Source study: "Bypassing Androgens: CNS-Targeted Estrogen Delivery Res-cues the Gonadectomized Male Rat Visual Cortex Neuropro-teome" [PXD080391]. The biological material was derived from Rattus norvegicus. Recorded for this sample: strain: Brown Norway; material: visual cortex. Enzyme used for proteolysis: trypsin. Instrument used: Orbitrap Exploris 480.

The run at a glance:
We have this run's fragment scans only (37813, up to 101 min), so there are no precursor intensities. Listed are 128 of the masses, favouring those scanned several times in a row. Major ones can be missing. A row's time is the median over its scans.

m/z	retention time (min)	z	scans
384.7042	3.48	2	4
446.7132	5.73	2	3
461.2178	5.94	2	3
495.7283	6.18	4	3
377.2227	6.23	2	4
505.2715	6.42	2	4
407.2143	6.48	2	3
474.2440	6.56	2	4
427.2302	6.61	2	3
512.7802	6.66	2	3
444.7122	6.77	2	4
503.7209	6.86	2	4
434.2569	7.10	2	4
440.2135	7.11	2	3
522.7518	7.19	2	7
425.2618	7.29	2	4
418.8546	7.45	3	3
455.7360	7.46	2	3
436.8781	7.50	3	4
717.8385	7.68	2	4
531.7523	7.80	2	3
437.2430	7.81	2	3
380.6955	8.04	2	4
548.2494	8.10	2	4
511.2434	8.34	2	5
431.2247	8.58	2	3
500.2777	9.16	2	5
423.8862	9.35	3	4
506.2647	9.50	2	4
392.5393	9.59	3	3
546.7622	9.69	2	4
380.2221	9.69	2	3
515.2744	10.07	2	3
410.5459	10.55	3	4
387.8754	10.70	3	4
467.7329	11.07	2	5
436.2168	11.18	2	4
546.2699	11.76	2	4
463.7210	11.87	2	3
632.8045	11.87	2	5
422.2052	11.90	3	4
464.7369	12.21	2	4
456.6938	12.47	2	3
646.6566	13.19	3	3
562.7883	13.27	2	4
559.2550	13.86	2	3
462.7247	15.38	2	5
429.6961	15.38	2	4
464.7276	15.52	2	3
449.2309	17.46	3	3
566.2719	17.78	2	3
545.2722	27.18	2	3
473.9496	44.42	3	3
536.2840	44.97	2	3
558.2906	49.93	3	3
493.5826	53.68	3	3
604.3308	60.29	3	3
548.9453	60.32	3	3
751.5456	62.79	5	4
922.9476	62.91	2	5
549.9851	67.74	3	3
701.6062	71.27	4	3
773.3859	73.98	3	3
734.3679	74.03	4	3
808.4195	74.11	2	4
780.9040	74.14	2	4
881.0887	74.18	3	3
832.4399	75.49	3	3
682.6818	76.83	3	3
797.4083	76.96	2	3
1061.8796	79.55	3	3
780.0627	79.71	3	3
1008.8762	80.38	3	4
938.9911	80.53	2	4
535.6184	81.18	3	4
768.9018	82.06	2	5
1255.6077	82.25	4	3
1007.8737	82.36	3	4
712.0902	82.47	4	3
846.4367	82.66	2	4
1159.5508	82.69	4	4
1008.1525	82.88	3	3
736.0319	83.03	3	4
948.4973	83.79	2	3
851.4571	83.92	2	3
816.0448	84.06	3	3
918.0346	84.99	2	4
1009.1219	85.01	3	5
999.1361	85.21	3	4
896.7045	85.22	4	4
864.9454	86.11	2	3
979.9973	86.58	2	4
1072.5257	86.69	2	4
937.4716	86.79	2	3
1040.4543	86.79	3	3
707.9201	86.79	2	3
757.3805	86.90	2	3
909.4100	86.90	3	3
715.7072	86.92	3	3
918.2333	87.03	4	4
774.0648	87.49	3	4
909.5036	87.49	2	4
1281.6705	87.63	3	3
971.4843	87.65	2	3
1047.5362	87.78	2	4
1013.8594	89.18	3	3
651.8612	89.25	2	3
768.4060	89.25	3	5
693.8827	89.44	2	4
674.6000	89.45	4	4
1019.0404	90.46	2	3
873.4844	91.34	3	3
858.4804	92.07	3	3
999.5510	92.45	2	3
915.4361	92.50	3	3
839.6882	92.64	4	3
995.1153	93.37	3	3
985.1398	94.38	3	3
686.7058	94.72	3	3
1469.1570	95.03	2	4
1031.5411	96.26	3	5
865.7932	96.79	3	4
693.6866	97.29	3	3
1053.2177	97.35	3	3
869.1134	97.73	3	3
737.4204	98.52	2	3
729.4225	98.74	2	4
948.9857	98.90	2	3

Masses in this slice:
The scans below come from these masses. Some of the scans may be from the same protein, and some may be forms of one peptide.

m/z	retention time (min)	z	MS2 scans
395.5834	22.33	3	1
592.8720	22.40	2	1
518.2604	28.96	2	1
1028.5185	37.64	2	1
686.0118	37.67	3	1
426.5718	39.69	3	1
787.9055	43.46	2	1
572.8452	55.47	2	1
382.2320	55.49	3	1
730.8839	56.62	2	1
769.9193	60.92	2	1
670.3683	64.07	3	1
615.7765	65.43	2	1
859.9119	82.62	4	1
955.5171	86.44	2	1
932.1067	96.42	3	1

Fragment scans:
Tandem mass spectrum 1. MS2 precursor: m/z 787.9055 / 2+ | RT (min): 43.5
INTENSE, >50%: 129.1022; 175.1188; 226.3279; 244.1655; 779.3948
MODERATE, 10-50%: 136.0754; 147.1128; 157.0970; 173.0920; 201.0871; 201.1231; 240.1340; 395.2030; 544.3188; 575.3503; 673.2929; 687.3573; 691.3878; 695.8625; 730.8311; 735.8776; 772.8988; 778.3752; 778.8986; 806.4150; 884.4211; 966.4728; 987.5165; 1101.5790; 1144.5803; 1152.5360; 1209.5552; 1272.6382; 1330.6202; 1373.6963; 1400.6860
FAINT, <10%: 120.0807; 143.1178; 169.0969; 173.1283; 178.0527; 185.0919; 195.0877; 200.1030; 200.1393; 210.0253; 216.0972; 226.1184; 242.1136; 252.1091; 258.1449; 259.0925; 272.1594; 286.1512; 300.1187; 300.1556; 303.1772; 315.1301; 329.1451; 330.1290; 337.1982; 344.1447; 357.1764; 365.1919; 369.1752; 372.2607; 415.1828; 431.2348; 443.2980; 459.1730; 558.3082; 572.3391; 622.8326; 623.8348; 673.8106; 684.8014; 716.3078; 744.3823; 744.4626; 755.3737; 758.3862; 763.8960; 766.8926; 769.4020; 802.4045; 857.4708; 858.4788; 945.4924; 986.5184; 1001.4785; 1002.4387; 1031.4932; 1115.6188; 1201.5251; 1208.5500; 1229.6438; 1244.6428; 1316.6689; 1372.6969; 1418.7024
Top candidate: SPGSQGVRDFIQQR [very strong, 99%]
Protein: NADH dehydrogenase [ubiquinone] 1 alpha subcomplex subunit 2 (Ndufa2, D3ZS58)
Identified fragments: imm(F) 120.0807, a2 157.0970, y1 175.1188, b2 185.0919, b3 242.1136, y2-17 286.1512, y2 303.1772, b4 329.1451, y3 431.2348, y4 544.3188, y10^2+ 623.8348, y5 691.3878, y12^2+ 695.8625, y13-17^2+ 735.8776, y13^2+ 744.3823, b8 769.4020, parent-18^2+ 778.8986, parent-17^2+ 779.3948, y6 806.4150, b9 884.4211, y7-17 945.4924, b10 1031.4932, y9-17 1101.5790, b11 1144.5803, y10-17 1229.6438, a12 1244.6428, b12 1272.6382, y11-17 1316.6689, y12-18 1372.6969, y12-17 1373.6963, b13 1400.6860

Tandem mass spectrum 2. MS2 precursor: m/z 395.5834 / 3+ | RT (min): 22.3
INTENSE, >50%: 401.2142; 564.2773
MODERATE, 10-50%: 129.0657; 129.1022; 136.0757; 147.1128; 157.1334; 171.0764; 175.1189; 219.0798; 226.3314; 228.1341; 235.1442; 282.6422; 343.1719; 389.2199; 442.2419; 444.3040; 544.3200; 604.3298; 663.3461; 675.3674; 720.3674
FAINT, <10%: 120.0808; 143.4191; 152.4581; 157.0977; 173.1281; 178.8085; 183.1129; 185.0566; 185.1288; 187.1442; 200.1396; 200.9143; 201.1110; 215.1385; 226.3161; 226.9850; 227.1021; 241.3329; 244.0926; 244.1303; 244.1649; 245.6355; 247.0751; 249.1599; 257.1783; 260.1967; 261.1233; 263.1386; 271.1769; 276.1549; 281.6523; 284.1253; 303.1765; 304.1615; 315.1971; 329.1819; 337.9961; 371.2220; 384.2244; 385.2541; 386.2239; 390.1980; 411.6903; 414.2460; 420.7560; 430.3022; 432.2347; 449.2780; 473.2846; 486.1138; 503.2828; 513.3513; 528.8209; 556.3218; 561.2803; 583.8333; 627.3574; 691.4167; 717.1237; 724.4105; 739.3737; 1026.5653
Top candidate: KAAKNEIGILK [strong, 90%]
Protein: CaM kinase-like vesicle-associated protein (Camkv, Q63092)
Identified fragments: y1-18 129.1022, y1 147.1128, b2-17 183.1129, y3^2+ 187.1442, b2 200.1396, y2 260.1967, b3 271.1769, y4 430.3022, y8-17^2+ 449.2780, y10^2+ 528.8209
Another precursor seems to contribute: AGVYPER/2 at m/z 396.21, with b2 129.0657, y1 175.1189, b3 228.1341, y2 304.1615, y3 401.2142, y4 564.2773, y5 663.3461, y6 720.3674

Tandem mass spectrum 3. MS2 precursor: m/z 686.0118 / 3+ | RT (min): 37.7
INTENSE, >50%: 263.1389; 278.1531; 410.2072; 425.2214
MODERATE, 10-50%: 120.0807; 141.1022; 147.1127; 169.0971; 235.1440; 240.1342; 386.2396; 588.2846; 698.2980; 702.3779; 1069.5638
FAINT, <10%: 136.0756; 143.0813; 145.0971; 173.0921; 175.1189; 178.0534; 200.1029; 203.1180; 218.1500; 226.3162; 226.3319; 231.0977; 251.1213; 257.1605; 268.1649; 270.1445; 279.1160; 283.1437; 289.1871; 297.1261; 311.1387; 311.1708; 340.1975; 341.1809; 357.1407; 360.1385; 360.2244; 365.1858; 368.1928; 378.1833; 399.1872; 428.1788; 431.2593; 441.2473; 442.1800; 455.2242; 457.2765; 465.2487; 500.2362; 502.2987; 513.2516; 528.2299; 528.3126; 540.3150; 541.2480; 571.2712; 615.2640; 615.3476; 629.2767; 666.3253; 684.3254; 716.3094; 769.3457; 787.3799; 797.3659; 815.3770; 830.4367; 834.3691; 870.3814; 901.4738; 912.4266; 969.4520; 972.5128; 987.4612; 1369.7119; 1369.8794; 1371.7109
Top candidate: ATPATEESTVPAAQSSAAPAAK [very strong, 99%]
Protein: CaM kinase-like vesicle-associated protein (Camkv, Q63092)
Identified fragments: y3^2+ 145.0971, y1 147.1127, b2 173.0921, y2 218.1500, internal PAA 240.1342, internal VPA 268.1649, b3 270.1445, y3 289.1871, internal AAPA 311.1708, b4 341.1809, internal TEE 360.1385, internal PAAQ 368.1928, y4 386.2396, internal PATE 399.1872, internal PAAQS 455.2242, y5 457.2765, internal PATEE 528.2299, y6 528.3126, b6 571.2712, internal PATEES 615.2640, y7 615.3476, y8 702.3779, y9 830.4367, b9-18 870.3814, y10 901.4738, b10-18 969.4520, y11 972.5128, b10 987.4612, y12 1069.5638

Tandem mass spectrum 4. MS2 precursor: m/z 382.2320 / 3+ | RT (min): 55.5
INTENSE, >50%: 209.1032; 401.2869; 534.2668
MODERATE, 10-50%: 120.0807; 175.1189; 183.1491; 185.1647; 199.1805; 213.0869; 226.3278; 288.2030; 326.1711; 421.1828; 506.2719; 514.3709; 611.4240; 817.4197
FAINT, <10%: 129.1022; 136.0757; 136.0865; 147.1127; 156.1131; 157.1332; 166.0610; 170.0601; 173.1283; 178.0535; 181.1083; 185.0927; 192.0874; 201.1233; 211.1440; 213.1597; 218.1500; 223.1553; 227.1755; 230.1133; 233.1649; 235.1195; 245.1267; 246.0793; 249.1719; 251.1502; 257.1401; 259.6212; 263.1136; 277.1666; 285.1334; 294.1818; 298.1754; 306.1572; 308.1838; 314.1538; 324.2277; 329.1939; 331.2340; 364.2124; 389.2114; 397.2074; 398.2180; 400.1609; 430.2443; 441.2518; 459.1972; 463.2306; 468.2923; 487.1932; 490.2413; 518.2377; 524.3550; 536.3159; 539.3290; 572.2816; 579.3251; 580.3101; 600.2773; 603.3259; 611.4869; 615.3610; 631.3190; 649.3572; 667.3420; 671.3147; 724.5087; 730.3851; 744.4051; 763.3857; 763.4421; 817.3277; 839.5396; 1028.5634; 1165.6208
Top candidate: AHPDLPILIR [very strong, 99%]
Protein: NADH dehydrogenase [ubiquinone] 1 alpha subcomplex subunit 2 (Ndufa2, D3ZS58)
Identified fragments: y1 175.1189, a2 181.1083, internal LP-28 183.1491, internal PD-28 185.0927, internal IL-28 199.1805, b2 209.1032, internal LP 211.1440, internal PD 213.0869, internal IL 227.1755, internal HP 235.1195, y2 288.2030, b3 306.1572, internal LPI 324.2277, internal PDL 326.1711, y3 401.2869, b4 421.1828, internal HPDL 463.2306, a5 506.2719, y4 514.3709, b5 534.2668, a6 603.3259, y5 611.4240, b6 631.3190, y6 724.5087, b7 744.4051, y7 839.5396
Another precursor seems to contribute: IVISDFHLAK/3 at m/z 381.56, with y1 147.1127, b2 213.1597, y2 218.1500, y3 331.2340, y4 468.2923, y5 615.3610, y6 730.3851, y7 817.4197

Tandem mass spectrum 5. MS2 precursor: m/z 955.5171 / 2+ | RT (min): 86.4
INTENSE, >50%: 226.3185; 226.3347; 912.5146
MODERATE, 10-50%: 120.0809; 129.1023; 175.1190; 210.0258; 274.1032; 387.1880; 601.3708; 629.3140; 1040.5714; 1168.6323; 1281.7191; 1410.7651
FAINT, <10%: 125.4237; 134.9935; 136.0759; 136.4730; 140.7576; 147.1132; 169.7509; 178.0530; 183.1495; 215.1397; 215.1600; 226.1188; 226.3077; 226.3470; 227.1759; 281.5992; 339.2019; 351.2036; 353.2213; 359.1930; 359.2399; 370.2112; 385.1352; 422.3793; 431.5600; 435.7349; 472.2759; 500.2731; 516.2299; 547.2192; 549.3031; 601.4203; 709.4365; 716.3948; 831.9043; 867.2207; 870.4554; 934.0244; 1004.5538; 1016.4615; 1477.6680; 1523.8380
Top candidate: TGDLLEIQQPVDLEALR [very strong, 99%]
Protein: 5-oxoprolinase (Oplah, P97608)
Identified fragments: y1 175.1190, internal QP 226.1188, internal LL 227.1759, b3 274.1032, a4 359.1930, y3 359.2399, internal IQQ 370.2112, b4 387.1880, a5 472.2759, b5 500.2731, y5 601.3708, b6 629.3140, y6 716.3948, b8 870.4554, y8 912.5146, y9 1040.5714, y10 1168.6323, y11 1281.7191, y12 1410.7651, y13 1523.8380

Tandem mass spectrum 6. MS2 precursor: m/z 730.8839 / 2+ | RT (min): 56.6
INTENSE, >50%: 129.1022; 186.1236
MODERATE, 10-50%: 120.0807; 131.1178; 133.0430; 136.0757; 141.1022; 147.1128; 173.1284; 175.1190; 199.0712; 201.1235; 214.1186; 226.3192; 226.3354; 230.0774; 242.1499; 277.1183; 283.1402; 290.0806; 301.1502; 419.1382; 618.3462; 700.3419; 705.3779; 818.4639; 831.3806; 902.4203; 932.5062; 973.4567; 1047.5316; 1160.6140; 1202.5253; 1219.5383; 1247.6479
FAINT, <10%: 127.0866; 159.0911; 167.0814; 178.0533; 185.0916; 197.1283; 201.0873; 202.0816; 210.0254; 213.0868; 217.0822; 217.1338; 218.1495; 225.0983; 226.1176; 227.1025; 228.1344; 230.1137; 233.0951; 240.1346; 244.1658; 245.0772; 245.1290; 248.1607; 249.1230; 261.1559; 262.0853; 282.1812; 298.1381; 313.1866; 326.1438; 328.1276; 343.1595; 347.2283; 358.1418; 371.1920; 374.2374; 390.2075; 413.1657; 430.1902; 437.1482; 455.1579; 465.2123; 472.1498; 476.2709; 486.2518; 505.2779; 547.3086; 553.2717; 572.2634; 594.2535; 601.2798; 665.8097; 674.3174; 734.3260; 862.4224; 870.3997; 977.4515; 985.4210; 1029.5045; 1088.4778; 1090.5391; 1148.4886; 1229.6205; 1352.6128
Top candidate: NVSLN[Deamidated]NLSAAEVTK [strong, 95%]
Protein: NADH dehydrogenase [ubiquinone] 1 alpha subcomplex subunit 2 (Ndufa2, D3ZS58)
Identified fragments: y1-18 129.1022, y1 147.1128, a2 186.1236, b2 214.1186, internal SAA 230.1137, y2 248.1607, b3-18 283.1402, b3 301.1502, internal LN[Deamidated]N 343.1595, y3 347.2283, internal AAEV 371.1920, internal SLN[Deamidated]N 430.1902, y4 476.2709, y5 547.3086, y6 618.3462, y7 705.3779, y8 818.4639, y9 932.5062, y10 1047.5316, y11 1160.6140, y12 1247.6479

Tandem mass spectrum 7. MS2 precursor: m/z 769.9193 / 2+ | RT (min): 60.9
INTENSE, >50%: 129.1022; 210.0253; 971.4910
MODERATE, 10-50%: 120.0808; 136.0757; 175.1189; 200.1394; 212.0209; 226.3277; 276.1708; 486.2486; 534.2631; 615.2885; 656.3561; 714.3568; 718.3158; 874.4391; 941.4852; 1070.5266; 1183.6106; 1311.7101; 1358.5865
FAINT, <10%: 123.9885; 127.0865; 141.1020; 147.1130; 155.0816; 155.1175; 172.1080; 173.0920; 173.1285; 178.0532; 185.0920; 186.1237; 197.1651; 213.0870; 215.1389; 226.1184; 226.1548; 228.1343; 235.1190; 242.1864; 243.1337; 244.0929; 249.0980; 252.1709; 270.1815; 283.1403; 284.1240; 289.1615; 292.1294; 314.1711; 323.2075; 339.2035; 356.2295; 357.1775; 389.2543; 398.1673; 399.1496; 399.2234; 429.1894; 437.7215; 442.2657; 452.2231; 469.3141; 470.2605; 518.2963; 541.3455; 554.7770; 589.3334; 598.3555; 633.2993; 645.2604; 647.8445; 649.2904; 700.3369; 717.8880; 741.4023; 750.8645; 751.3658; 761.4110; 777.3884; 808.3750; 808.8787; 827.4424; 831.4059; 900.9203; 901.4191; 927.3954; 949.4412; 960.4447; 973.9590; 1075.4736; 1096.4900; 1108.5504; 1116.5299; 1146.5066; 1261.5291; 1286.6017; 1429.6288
Top candidate: NLKLENLVYYNR [very strong, 99%]
Protein: CaM kinase-like vesicle-associated protein (Camkv, Q63092)
Identified fragments: imm(Y) 136.0757, y1 175.1189, a2 200.1394, b2 228.1343, y2 289.1615, b3-17 339.2035, b3 356.2295, internal LEN 357.1775, y3 452.2231, b4 469.3141, internal LENL 470.2605, b5 598.3555, y4 615.2885, y10-17^2+ 647.8445, y10^2+ 656.3561, y5 714.3568, parent-17^2+ 761.4110, y6 827.4424, y7 941.4852, y8 1070.5266, y9 1183.6106, y10 1311.7101

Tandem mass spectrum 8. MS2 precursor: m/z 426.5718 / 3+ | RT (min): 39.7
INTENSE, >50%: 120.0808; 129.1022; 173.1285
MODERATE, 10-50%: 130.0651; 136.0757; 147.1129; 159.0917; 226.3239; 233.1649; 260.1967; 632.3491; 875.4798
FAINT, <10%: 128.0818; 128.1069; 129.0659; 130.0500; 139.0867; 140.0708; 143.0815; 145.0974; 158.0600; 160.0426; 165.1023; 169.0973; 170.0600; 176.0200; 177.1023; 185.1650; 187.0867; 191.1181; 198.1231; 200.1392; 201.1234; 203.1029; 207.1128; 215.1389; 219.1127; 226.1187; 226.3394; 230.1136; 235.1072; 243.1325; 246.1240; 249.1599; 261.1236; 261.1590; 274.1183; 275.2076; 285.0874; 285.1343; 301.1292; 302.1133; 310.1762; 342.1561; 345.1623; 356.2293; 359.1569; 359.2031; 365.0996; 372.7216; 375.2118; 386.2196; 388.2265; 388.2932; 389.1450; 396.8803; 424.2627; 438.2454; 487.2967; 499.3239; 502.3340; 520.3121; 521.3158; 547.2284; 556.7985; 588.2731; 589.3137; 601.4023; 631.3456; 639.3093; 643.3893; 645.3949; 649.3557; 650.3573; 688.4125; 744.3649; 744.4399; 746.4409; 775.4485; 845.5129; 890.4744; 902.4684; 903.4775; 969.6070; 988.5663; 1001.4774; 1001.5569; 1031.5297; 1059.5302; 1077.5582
Top candidate: AAFLETEQLKK [strong, 90%]
Protein: CD166 antigen (Alcam, O35112)
Identified fragments: imm(F) 120.0808, y1-18 129.1022, b2 143.0815, y1 147.1129, y2 275.2076, internal TEQ 359.1569, y3 388.2932, y7^2+ 438.2454, y4-17 499.3239, y5 645.3949, y6 746.4409, y7 875.4798, y8 988.5663
Another precursor seems to contribute: AKWDSWNKLK/3 at m/z 425.90, with b2 200.1392, y2 260.1967, b3 386.2196, y4 502.3340, y5 688.4125, y6 775.4485, y7 890.4744

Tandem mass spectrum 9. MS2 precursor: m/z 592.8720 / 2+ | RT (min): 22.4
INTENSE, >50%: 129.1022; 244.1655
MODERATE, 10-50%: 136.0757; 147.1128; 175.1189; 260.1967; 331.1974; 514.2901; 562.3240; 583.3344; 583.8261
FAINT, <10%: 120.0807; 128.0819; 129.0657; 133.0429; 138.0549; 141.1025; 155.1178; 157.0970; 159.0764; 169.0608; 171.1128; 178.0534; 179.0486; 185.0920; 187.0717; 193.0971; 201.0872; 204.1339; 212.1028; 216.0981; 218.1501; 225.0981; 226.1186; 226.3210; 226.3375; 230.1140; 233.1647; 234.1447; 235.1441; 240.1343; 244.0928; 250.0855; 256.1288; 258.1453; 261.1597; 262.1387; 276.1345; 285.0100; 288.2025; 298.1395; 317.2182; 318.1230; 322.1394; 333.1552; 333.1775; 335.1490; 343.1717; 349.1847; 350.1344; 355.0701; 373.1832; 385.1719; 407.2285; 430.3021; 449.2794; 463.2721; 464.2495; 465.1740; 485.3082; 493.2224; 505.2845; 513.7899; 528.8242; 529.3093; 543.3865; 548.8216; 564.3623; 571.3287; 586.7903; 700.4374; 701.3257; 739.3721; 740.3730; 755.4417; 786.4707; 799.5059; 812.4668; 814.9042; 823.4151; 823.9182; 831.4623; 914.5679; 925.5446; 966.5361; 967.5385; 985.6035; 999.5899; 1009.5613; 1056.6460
Same neutral mass as scan 2, in a different charge state and at about the same time. Recurring here: scan 2's y1, y2, y4 and y10^2+.
Top candidate: KAAKNEIGILK [strong, 90%]
Protein: CaM kinase-like vesicle-associated protein (Camkv, Q63092)
Identified fragments: y1-18 129.1022, y1 147.1128, y2 260.1967, y4 430.3021, b9^2+ 463.2721, y10^2+ 528.8242, y5 543.3865, b7 755.4417, y7 786.4707, b8 812.4668, y8 914.5679, b9 925.5446, y9 985.6035, y10 1056.6460

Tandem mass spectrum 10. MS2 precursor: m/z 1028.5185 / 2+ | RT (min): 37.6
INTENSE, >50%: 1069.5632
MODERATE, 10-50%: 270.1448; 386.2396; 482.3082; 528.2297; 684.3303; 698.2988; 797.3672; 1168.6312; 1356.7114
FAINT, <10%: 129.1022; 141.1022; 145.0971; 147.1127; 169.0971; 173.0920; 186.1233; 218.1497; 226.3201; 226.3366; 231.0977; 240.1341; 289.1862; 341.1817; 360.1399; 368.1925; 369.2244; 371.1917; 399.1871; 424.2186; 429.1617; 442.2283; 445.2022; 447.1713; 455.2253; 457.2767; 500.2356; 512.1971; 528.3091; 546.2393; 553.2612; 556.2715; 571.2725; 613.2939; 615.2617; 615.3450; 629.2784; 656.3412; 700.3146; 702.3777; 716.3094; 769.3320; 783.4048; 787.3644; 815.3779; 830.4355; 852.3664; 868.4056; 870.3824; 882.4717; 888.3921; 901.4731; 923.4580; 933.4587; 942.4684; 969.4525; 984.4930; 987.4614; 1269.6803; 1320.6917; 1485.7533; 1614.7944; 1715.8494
The same neutral mass as scan 3, at another charge and at about the same time. Shared peaks include scan 3's y4, y5, y6, y7, y8, y9, y10 and y12.
Top candidate: ATPATEESTVPAAQSSAAPAAK [strong, 90%]
Protein: CaM kinase-like vesicle-associated protein (Camkv, Q63092)
Identified fragments: y1-18 129.1022, internal PA-28 141.1022, a2 145.0971, y1 147.1127, internal PA 169.0971, b2 173.0920, y2 218.1497, internal TE 231.0977, internal PAA 240.1341, b3 270.1448, y3 289.1862, b4 341.1817, internal TEE 360.1399, internal PAAQ 368.1925, internal TPAT 371.1917, y4 386.2396, internal PATE 399.1871, b5-18 424.2186, b5 442.2283, internal TEES 447.1713, internal PAAQS 455.2253, y5 457.2767, internal PATEE 528.2297, y6 528.3091, b6-18 553.2612, b6 571.2725, internal PATEES 615.2617, y7 615.3450, b7 700.3146, y8 702.3777, b8-18 769.3320, y9 830.4355, b9-18 870.3824, b9 888.3921, y10 901.4731, y20-18^2+ 933.4587, y20^2+ 942.4684, b10-18 969.4525, b10 987.4614, y12 1069.5632, y13 1168.6312, y14 1269.6803, y15 1356.7114, y16 1485.7533, y17 1614.7944, y18 1715.8494

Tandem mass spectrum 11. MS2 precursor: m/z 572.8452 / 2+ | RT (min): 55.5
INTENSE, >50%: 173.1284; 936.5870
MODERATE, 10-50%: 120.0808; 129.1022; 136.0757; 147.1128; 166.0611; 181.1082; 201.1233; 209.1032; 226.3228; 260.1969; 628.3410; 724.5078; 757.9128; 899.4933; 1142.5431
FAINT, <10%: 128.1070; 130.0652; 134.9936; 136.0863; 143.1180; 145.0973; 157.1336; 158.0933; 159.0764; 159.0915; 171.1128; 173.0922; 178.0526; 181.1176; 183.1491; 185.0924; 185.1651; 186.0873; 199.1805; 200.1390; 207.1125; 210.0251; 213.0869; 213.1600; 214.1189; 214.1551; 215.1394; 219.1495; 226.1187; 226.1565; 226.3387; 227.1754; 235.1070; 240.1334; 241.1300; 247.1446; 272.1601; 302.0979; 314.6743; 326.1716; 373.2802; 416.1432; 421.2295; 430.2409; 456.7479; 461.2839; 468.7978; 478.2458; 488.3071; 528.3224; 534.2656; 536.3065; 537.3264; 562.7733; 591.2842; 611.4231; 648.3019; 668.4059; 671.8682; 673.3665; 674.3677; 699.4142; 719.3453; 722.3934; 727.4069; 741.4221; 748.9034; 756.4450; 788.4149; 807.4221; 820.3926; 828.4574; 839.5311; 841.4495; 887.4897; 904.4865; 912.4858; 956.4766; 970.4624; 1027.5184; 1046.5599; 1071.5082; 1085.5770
Same neutral mass as scan 4, at another charge and at about the same time. The peaks in common include that scan's b2, b5, y5, y6 and y7.
Top candidate: AHPDLPILIR [very strong, 99%]
Protein: NADH dehydrogenase [ubiquinone] 1 alpha subcomplex subunit 2 (Ndufa2, D3ZS58)
Identified fragments: y1-17 158.0933, a2 181.1082, b2 209.1032, internal PDL 326.1716, y8^2+ 468.7978, y9-18^2+ 528.3224, b5 534.2656, internal PDLPI 536.3065, y9^2+ 537.3264, y5 611.4231, y6 724.5078, y7 839.5311, y8 936.5870
Another precursor seems to contribute: VFASLPQVER/2 at m/z 573.32, with b2 247.1446, y5 628.3410, y6 741.4221, y7 828.4574, y8 899.4933, y9 1046.5599

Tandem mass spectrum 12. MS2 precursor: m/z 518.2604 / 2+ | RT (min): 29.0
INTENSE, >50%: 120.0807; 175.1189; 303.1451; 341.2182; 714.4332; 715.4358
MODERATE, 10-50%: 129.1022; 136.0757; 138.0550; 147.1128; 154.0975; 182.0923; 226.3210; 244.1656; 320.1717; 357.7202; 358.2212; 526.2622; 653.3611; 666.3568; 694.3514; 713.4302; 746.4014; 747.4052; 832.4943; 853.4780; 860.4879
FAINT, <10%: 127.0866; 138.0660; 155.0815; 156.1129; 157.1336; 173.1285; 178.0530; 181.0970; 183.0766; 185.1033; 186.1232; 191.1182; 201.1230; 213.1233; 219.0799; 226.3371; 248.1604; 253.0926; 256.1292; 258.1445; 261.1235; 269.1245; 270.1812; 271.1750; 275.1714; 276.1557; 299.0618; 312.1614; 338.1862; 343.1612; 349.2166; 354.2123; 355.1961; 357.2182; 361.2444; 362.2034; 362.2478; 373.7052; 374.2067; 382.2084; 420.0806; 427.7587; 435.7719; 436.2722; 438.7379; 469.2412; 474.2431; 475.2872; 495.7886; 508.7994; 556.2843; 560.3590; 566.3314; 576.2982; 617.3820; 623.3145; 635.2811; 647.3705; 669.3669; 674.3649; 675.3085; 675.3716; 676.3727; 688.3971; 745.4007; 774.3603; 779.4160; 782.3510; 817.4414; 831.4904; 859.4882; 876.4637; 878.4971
Top candidate: AM[Oxidation]ENVLSGKA [strong, 90%]
Protein: NADH dehydrogenase [ubiquinone] 1 alpha subcomplex subunit 2 (Ndufa2, D3ZS58)
Identified fragments: b2-64 155.0815, y2-17 201.1230, b2 219.0799, y3-17 258.1445, y3 275.1714, y4 362.2034, y5 475.2872, y7 688.3971, y8 817.4414
Another precursor seems to contribute: YRPGTVALR/2 at m/z 516.80, with y1 175.1189, b2 320.1717, b4 474.2431, b6 674.3649, y7 713.4302, b7 745.4007

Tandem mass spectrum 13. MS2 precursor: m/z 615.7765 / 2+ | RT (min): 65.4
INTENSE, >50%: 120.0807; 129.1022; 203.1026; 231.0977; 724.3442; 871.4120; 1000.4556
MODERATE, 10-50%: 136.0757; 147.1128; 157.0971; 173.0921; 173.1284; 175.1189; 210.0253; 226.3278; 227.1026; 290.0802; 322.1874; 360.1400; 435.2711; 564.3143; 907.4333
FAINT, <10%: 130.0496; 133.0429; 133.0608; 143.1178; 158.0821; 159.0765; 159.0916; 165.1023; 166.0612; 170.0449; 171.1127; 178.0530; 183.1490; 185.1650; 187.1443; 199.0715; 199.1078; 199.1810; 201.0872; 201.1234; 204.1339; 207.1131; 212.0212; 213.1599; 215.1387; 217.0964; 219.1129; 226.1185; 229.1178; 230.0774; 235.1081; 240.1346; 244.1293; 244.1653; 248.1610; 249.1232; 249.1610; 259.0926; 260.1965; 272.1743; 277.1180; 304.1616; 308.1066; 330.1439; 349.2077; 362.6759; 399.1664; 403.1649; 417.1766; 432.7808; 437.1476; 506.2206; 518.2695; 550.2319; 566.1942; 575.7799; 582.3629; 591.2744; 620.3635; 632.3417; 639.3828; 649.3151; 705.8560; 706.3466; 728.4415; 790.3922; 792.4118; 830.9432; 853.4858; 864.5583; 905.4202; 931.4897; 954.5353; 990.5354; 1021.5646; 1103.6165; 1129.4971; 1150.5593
Top candidate: TEEFC[Carbamidomethyl]EIFR [very strong, 99%]
Protein: CaM kinase-like vesicle-associated protein (Camkv, Q63092)
Identified fragments: imm(F) 120.0807, imm(C(cam)) 133.0429, y1 175.1189, a2 203.1026, b2 231.0977, internal EF-28 249.1232, internal EE 259.0926, internal EF 277.1180, internal C[Carbamidomethyl]E 290.0802, internal FC[Carbamidomethyl] 308.1066, y2 322.1874, b3 360.1400, y5^2+ 362.6759, internal C[Carbamidomethyl]EI 403.1649, y3 435.2711, internal EFC[Carbamidomethyl] 437.1476, internal FC[Carbamidomethyl]EI 550.2319, y4 564.3143, internal EEFC[Carbamidomethyl] 566.1942, y5 724.3442, y6 871.4120, y7 1000.4556, y8 1129.4971

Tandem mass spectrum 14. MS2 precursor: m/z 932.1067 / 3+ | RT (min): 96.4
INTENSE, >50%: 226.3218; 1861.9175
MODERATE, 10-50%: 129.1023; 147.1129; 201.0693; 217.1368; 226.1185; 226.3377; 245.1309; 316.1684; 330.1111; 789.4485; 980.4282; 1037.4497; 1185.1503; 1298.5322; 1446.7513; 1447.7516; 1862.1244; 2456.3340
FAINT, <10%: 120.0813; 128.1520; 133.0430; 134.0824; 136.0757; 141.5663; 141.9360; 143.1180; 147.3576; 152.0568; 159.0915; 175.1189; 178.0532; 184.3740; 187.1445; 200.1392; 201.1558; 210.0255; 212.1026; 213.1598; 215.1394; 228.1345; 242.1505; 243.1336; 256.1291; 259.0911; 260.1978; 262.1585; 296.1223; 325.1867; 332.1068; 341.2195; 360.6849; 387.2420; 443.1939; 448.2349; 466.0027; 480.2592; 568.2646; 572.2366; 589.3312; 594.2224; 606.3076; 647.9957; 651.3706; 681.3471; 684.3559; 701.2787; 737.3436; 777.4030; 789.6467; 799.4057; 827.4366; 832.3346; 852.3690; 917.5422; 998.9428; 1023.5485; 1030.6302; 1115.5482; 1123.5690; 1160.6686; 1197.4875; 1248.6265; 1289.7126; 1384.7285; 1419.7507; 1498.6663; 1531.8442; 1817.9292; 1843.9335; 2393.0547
Top candidate: VLEDNLLPGAIC[Carbamidomethyl]SLTC[Carbamidomethyl]GGADMGTAMAR picked at isotope +1 [strong, 90%]
Protein: Alpha-aminoadipic semialdehyde dehydrogenase (Aldh7a1, Q64057)
Identified fragments: imm(C(cam)) 133.0430, y1 175.1189, b2 213.1598, y4 448.2349, y6 606.3076, b6 684.3559, y7 737.3436, y8 852.3690, y10 980.4282, y20^2+ 998.9428, y11 1037.4497, y12 1197.4875, y13 1298.5322

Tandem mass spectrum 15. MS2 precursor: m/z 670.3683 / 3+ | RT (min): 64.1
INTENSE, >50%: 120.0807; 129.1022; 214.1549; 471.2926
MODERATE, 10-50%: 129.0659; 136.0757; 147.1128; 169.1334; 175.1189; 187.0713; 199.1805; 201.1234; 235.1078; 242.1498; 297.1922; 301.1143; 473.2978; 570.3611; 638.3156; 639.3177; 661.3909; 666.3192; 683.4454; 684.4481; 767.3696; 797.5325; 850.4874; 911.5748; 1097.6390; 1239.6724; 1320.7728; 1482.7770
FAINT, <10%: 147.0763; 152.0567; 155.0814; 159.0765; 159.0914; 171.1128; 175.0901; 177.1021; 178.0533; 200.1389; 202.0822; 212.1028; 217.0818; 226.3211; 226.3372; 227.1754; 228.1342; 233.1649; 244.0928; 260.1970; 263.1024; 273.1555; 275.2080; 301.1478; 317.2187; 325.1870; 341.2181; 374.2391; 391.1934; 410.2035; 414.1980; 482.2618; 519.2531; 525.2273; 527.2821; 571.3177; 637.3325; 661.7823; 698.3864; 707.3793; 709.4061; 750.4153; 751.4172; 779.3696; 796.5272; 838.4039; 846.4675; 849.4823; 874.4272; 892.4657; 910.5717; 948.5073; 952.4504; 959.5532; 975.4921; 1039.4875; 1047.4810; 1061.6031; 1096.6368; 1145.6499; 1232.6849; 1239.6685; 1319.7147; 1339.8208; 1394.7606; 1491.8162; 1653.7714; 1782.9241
Top candidate: ILGSGVYSSSVLHGMVFKK [very strong, 99%]
Protein: T-complex protein 1 subunit theta (Cct8, D4ACB8)
Identified fragments: imm(F) 120.0807, y1-18 129.1022, imm(Y) 136.0757, y1 147.1128, a2 199.1805, b2 227.1754, y2 275.2080, y6 709.4061, y7 846.4675, y18^2+ 948.5073, y8 959.5532, y10 1145.6499, y11 1232.6849, y12 1319.7147, y13 1482.7770, y17 1782.9241
Another precursor seems to contribute: QIGENLIVPGGIK/2 at m/z 669.39, with b2 242.1498, y2 260.1970, y3 317.2187, y4 374.2391, y5 471.2926, y6 570.3611, y7 683.4454, y8 796.5272, y9 910.5717, y11 1096.6368

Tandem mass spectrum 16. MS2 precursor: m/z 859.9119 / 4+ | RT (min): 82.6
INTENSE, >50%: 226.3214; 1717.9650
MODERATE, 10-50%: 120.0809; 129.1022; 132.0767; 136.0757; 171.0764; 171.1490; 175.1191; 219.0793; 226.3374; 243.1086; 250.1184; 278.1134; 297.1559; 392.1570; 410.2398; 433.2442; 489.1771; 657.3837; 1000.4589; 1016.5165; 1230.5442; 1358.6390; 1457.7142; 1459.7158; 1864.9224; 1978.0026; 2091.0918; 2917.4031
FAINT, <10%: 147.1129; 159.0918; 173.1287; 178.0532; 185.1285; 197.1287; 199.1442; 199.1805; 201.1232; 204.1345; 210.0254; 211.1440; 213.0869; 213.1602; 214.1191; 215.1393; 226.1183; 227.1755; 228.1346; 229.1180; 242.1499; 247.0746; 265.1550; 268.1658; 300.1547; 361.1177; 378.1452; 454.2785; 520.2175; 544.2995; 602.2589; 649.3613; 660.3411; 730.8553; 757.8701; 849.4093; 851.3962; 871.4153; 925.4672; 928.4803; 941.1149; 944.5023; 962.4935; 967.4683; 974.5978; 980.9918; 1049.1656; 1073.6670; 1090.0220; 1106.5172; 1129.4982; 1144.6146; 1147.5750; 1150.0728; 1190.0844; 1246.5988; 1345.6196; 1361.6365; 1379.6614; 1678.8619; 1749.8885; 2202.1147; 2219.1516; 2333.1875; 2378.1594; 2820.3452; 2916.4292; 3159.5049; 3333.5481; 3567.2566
Relative to scan 13, the neutral mass is about 2206.08 Da heavier. Shared peaks include scan 13's y1, y6, y7 and y8.
Top candidate: NYNQPSEVTDRYDLGQVVKTEEFC[Carbamidomethyl]EIFR [strong, 90%]
Protein: CaM kinase-like vesicle-associated protein (Camkv, Q63092)
Identified fragments: imm(F) 120.0809, imm(Y) 136.0757, y1 175.1191, a2 250.1184, b2 278.1134, b3 392.1570, b4 520.2175, y6 871.4153, y7 1000.4589, y8 1129.4982, y9 1230.5442, y10 1358.6390, y11 1457.7142, y23 2820.3452, y24 2917.4031, y26 3159.5049

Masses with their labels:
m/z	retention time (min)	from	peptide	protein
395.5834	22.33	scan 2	KAAKNEIGILK	Camkv
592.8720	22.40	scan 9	KAAKNEIGILK	Camkv
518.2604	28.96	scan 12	AM[Oxidation]ENVLSGKA	Ndufa2
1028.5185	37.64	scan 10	ATPATEESTVPAAQSSAAPAAK	Camkv
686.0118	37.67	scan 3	ATPATEESTVPAAQSSAAPAAK	Camkv
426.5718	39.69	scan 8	AAFLETEQLKK	Alcam
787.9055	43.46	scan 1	SPGSQGVRDFIQQR	Ndufa2
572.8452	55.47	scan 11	AHPDLPILIR	Ndufa2
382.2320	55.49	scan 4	AHPDLPILIR	Ndufa2
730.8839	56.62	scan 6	NVSLN[Deamidated]NLSAAEVTK	Ndufa2
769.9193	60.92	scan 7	NLKLENLVYYNR	Camkv
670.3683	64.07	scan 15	ILGSGVYSSSVLHGMVFKK	Cct8
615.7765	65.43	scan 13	TEEFC[Carbamidomethyl]EIFR	Camkv
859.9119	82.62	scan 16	NYNQPSEVTDRYDLGQVVKTEEFC[Carbamidomethyl]EIFR	Camkv
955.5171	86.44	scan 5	TGDLLEIQQPVDLEALR	Oplah
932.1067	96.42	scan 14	VLEDNLLPGAIC[Carbamidomethyl]SLTC[Carbamidomethyl]GGADMGTAMAR picked at isotope +1	Aldh7a1

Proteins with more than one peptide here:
- Scans 1, 4, 6, 11 and 12: 4 peptides of NADH dehydrogenase [ubiquinone] 1 alpha subcomplex subunit 2 (Ndufa2, D3ZS58). These scans cover residues 26-39, 46-55 and 75-98 of its 98 residues.
- Scans 2, 3, 7, 9, 10, 13 and 16: 5 peptides of CaM kinase-like vesicle-associated protein (Camkv, Q63092). These scans cover residues 13-40, 65-75, 145-156 and 437-458 of its 504 residues.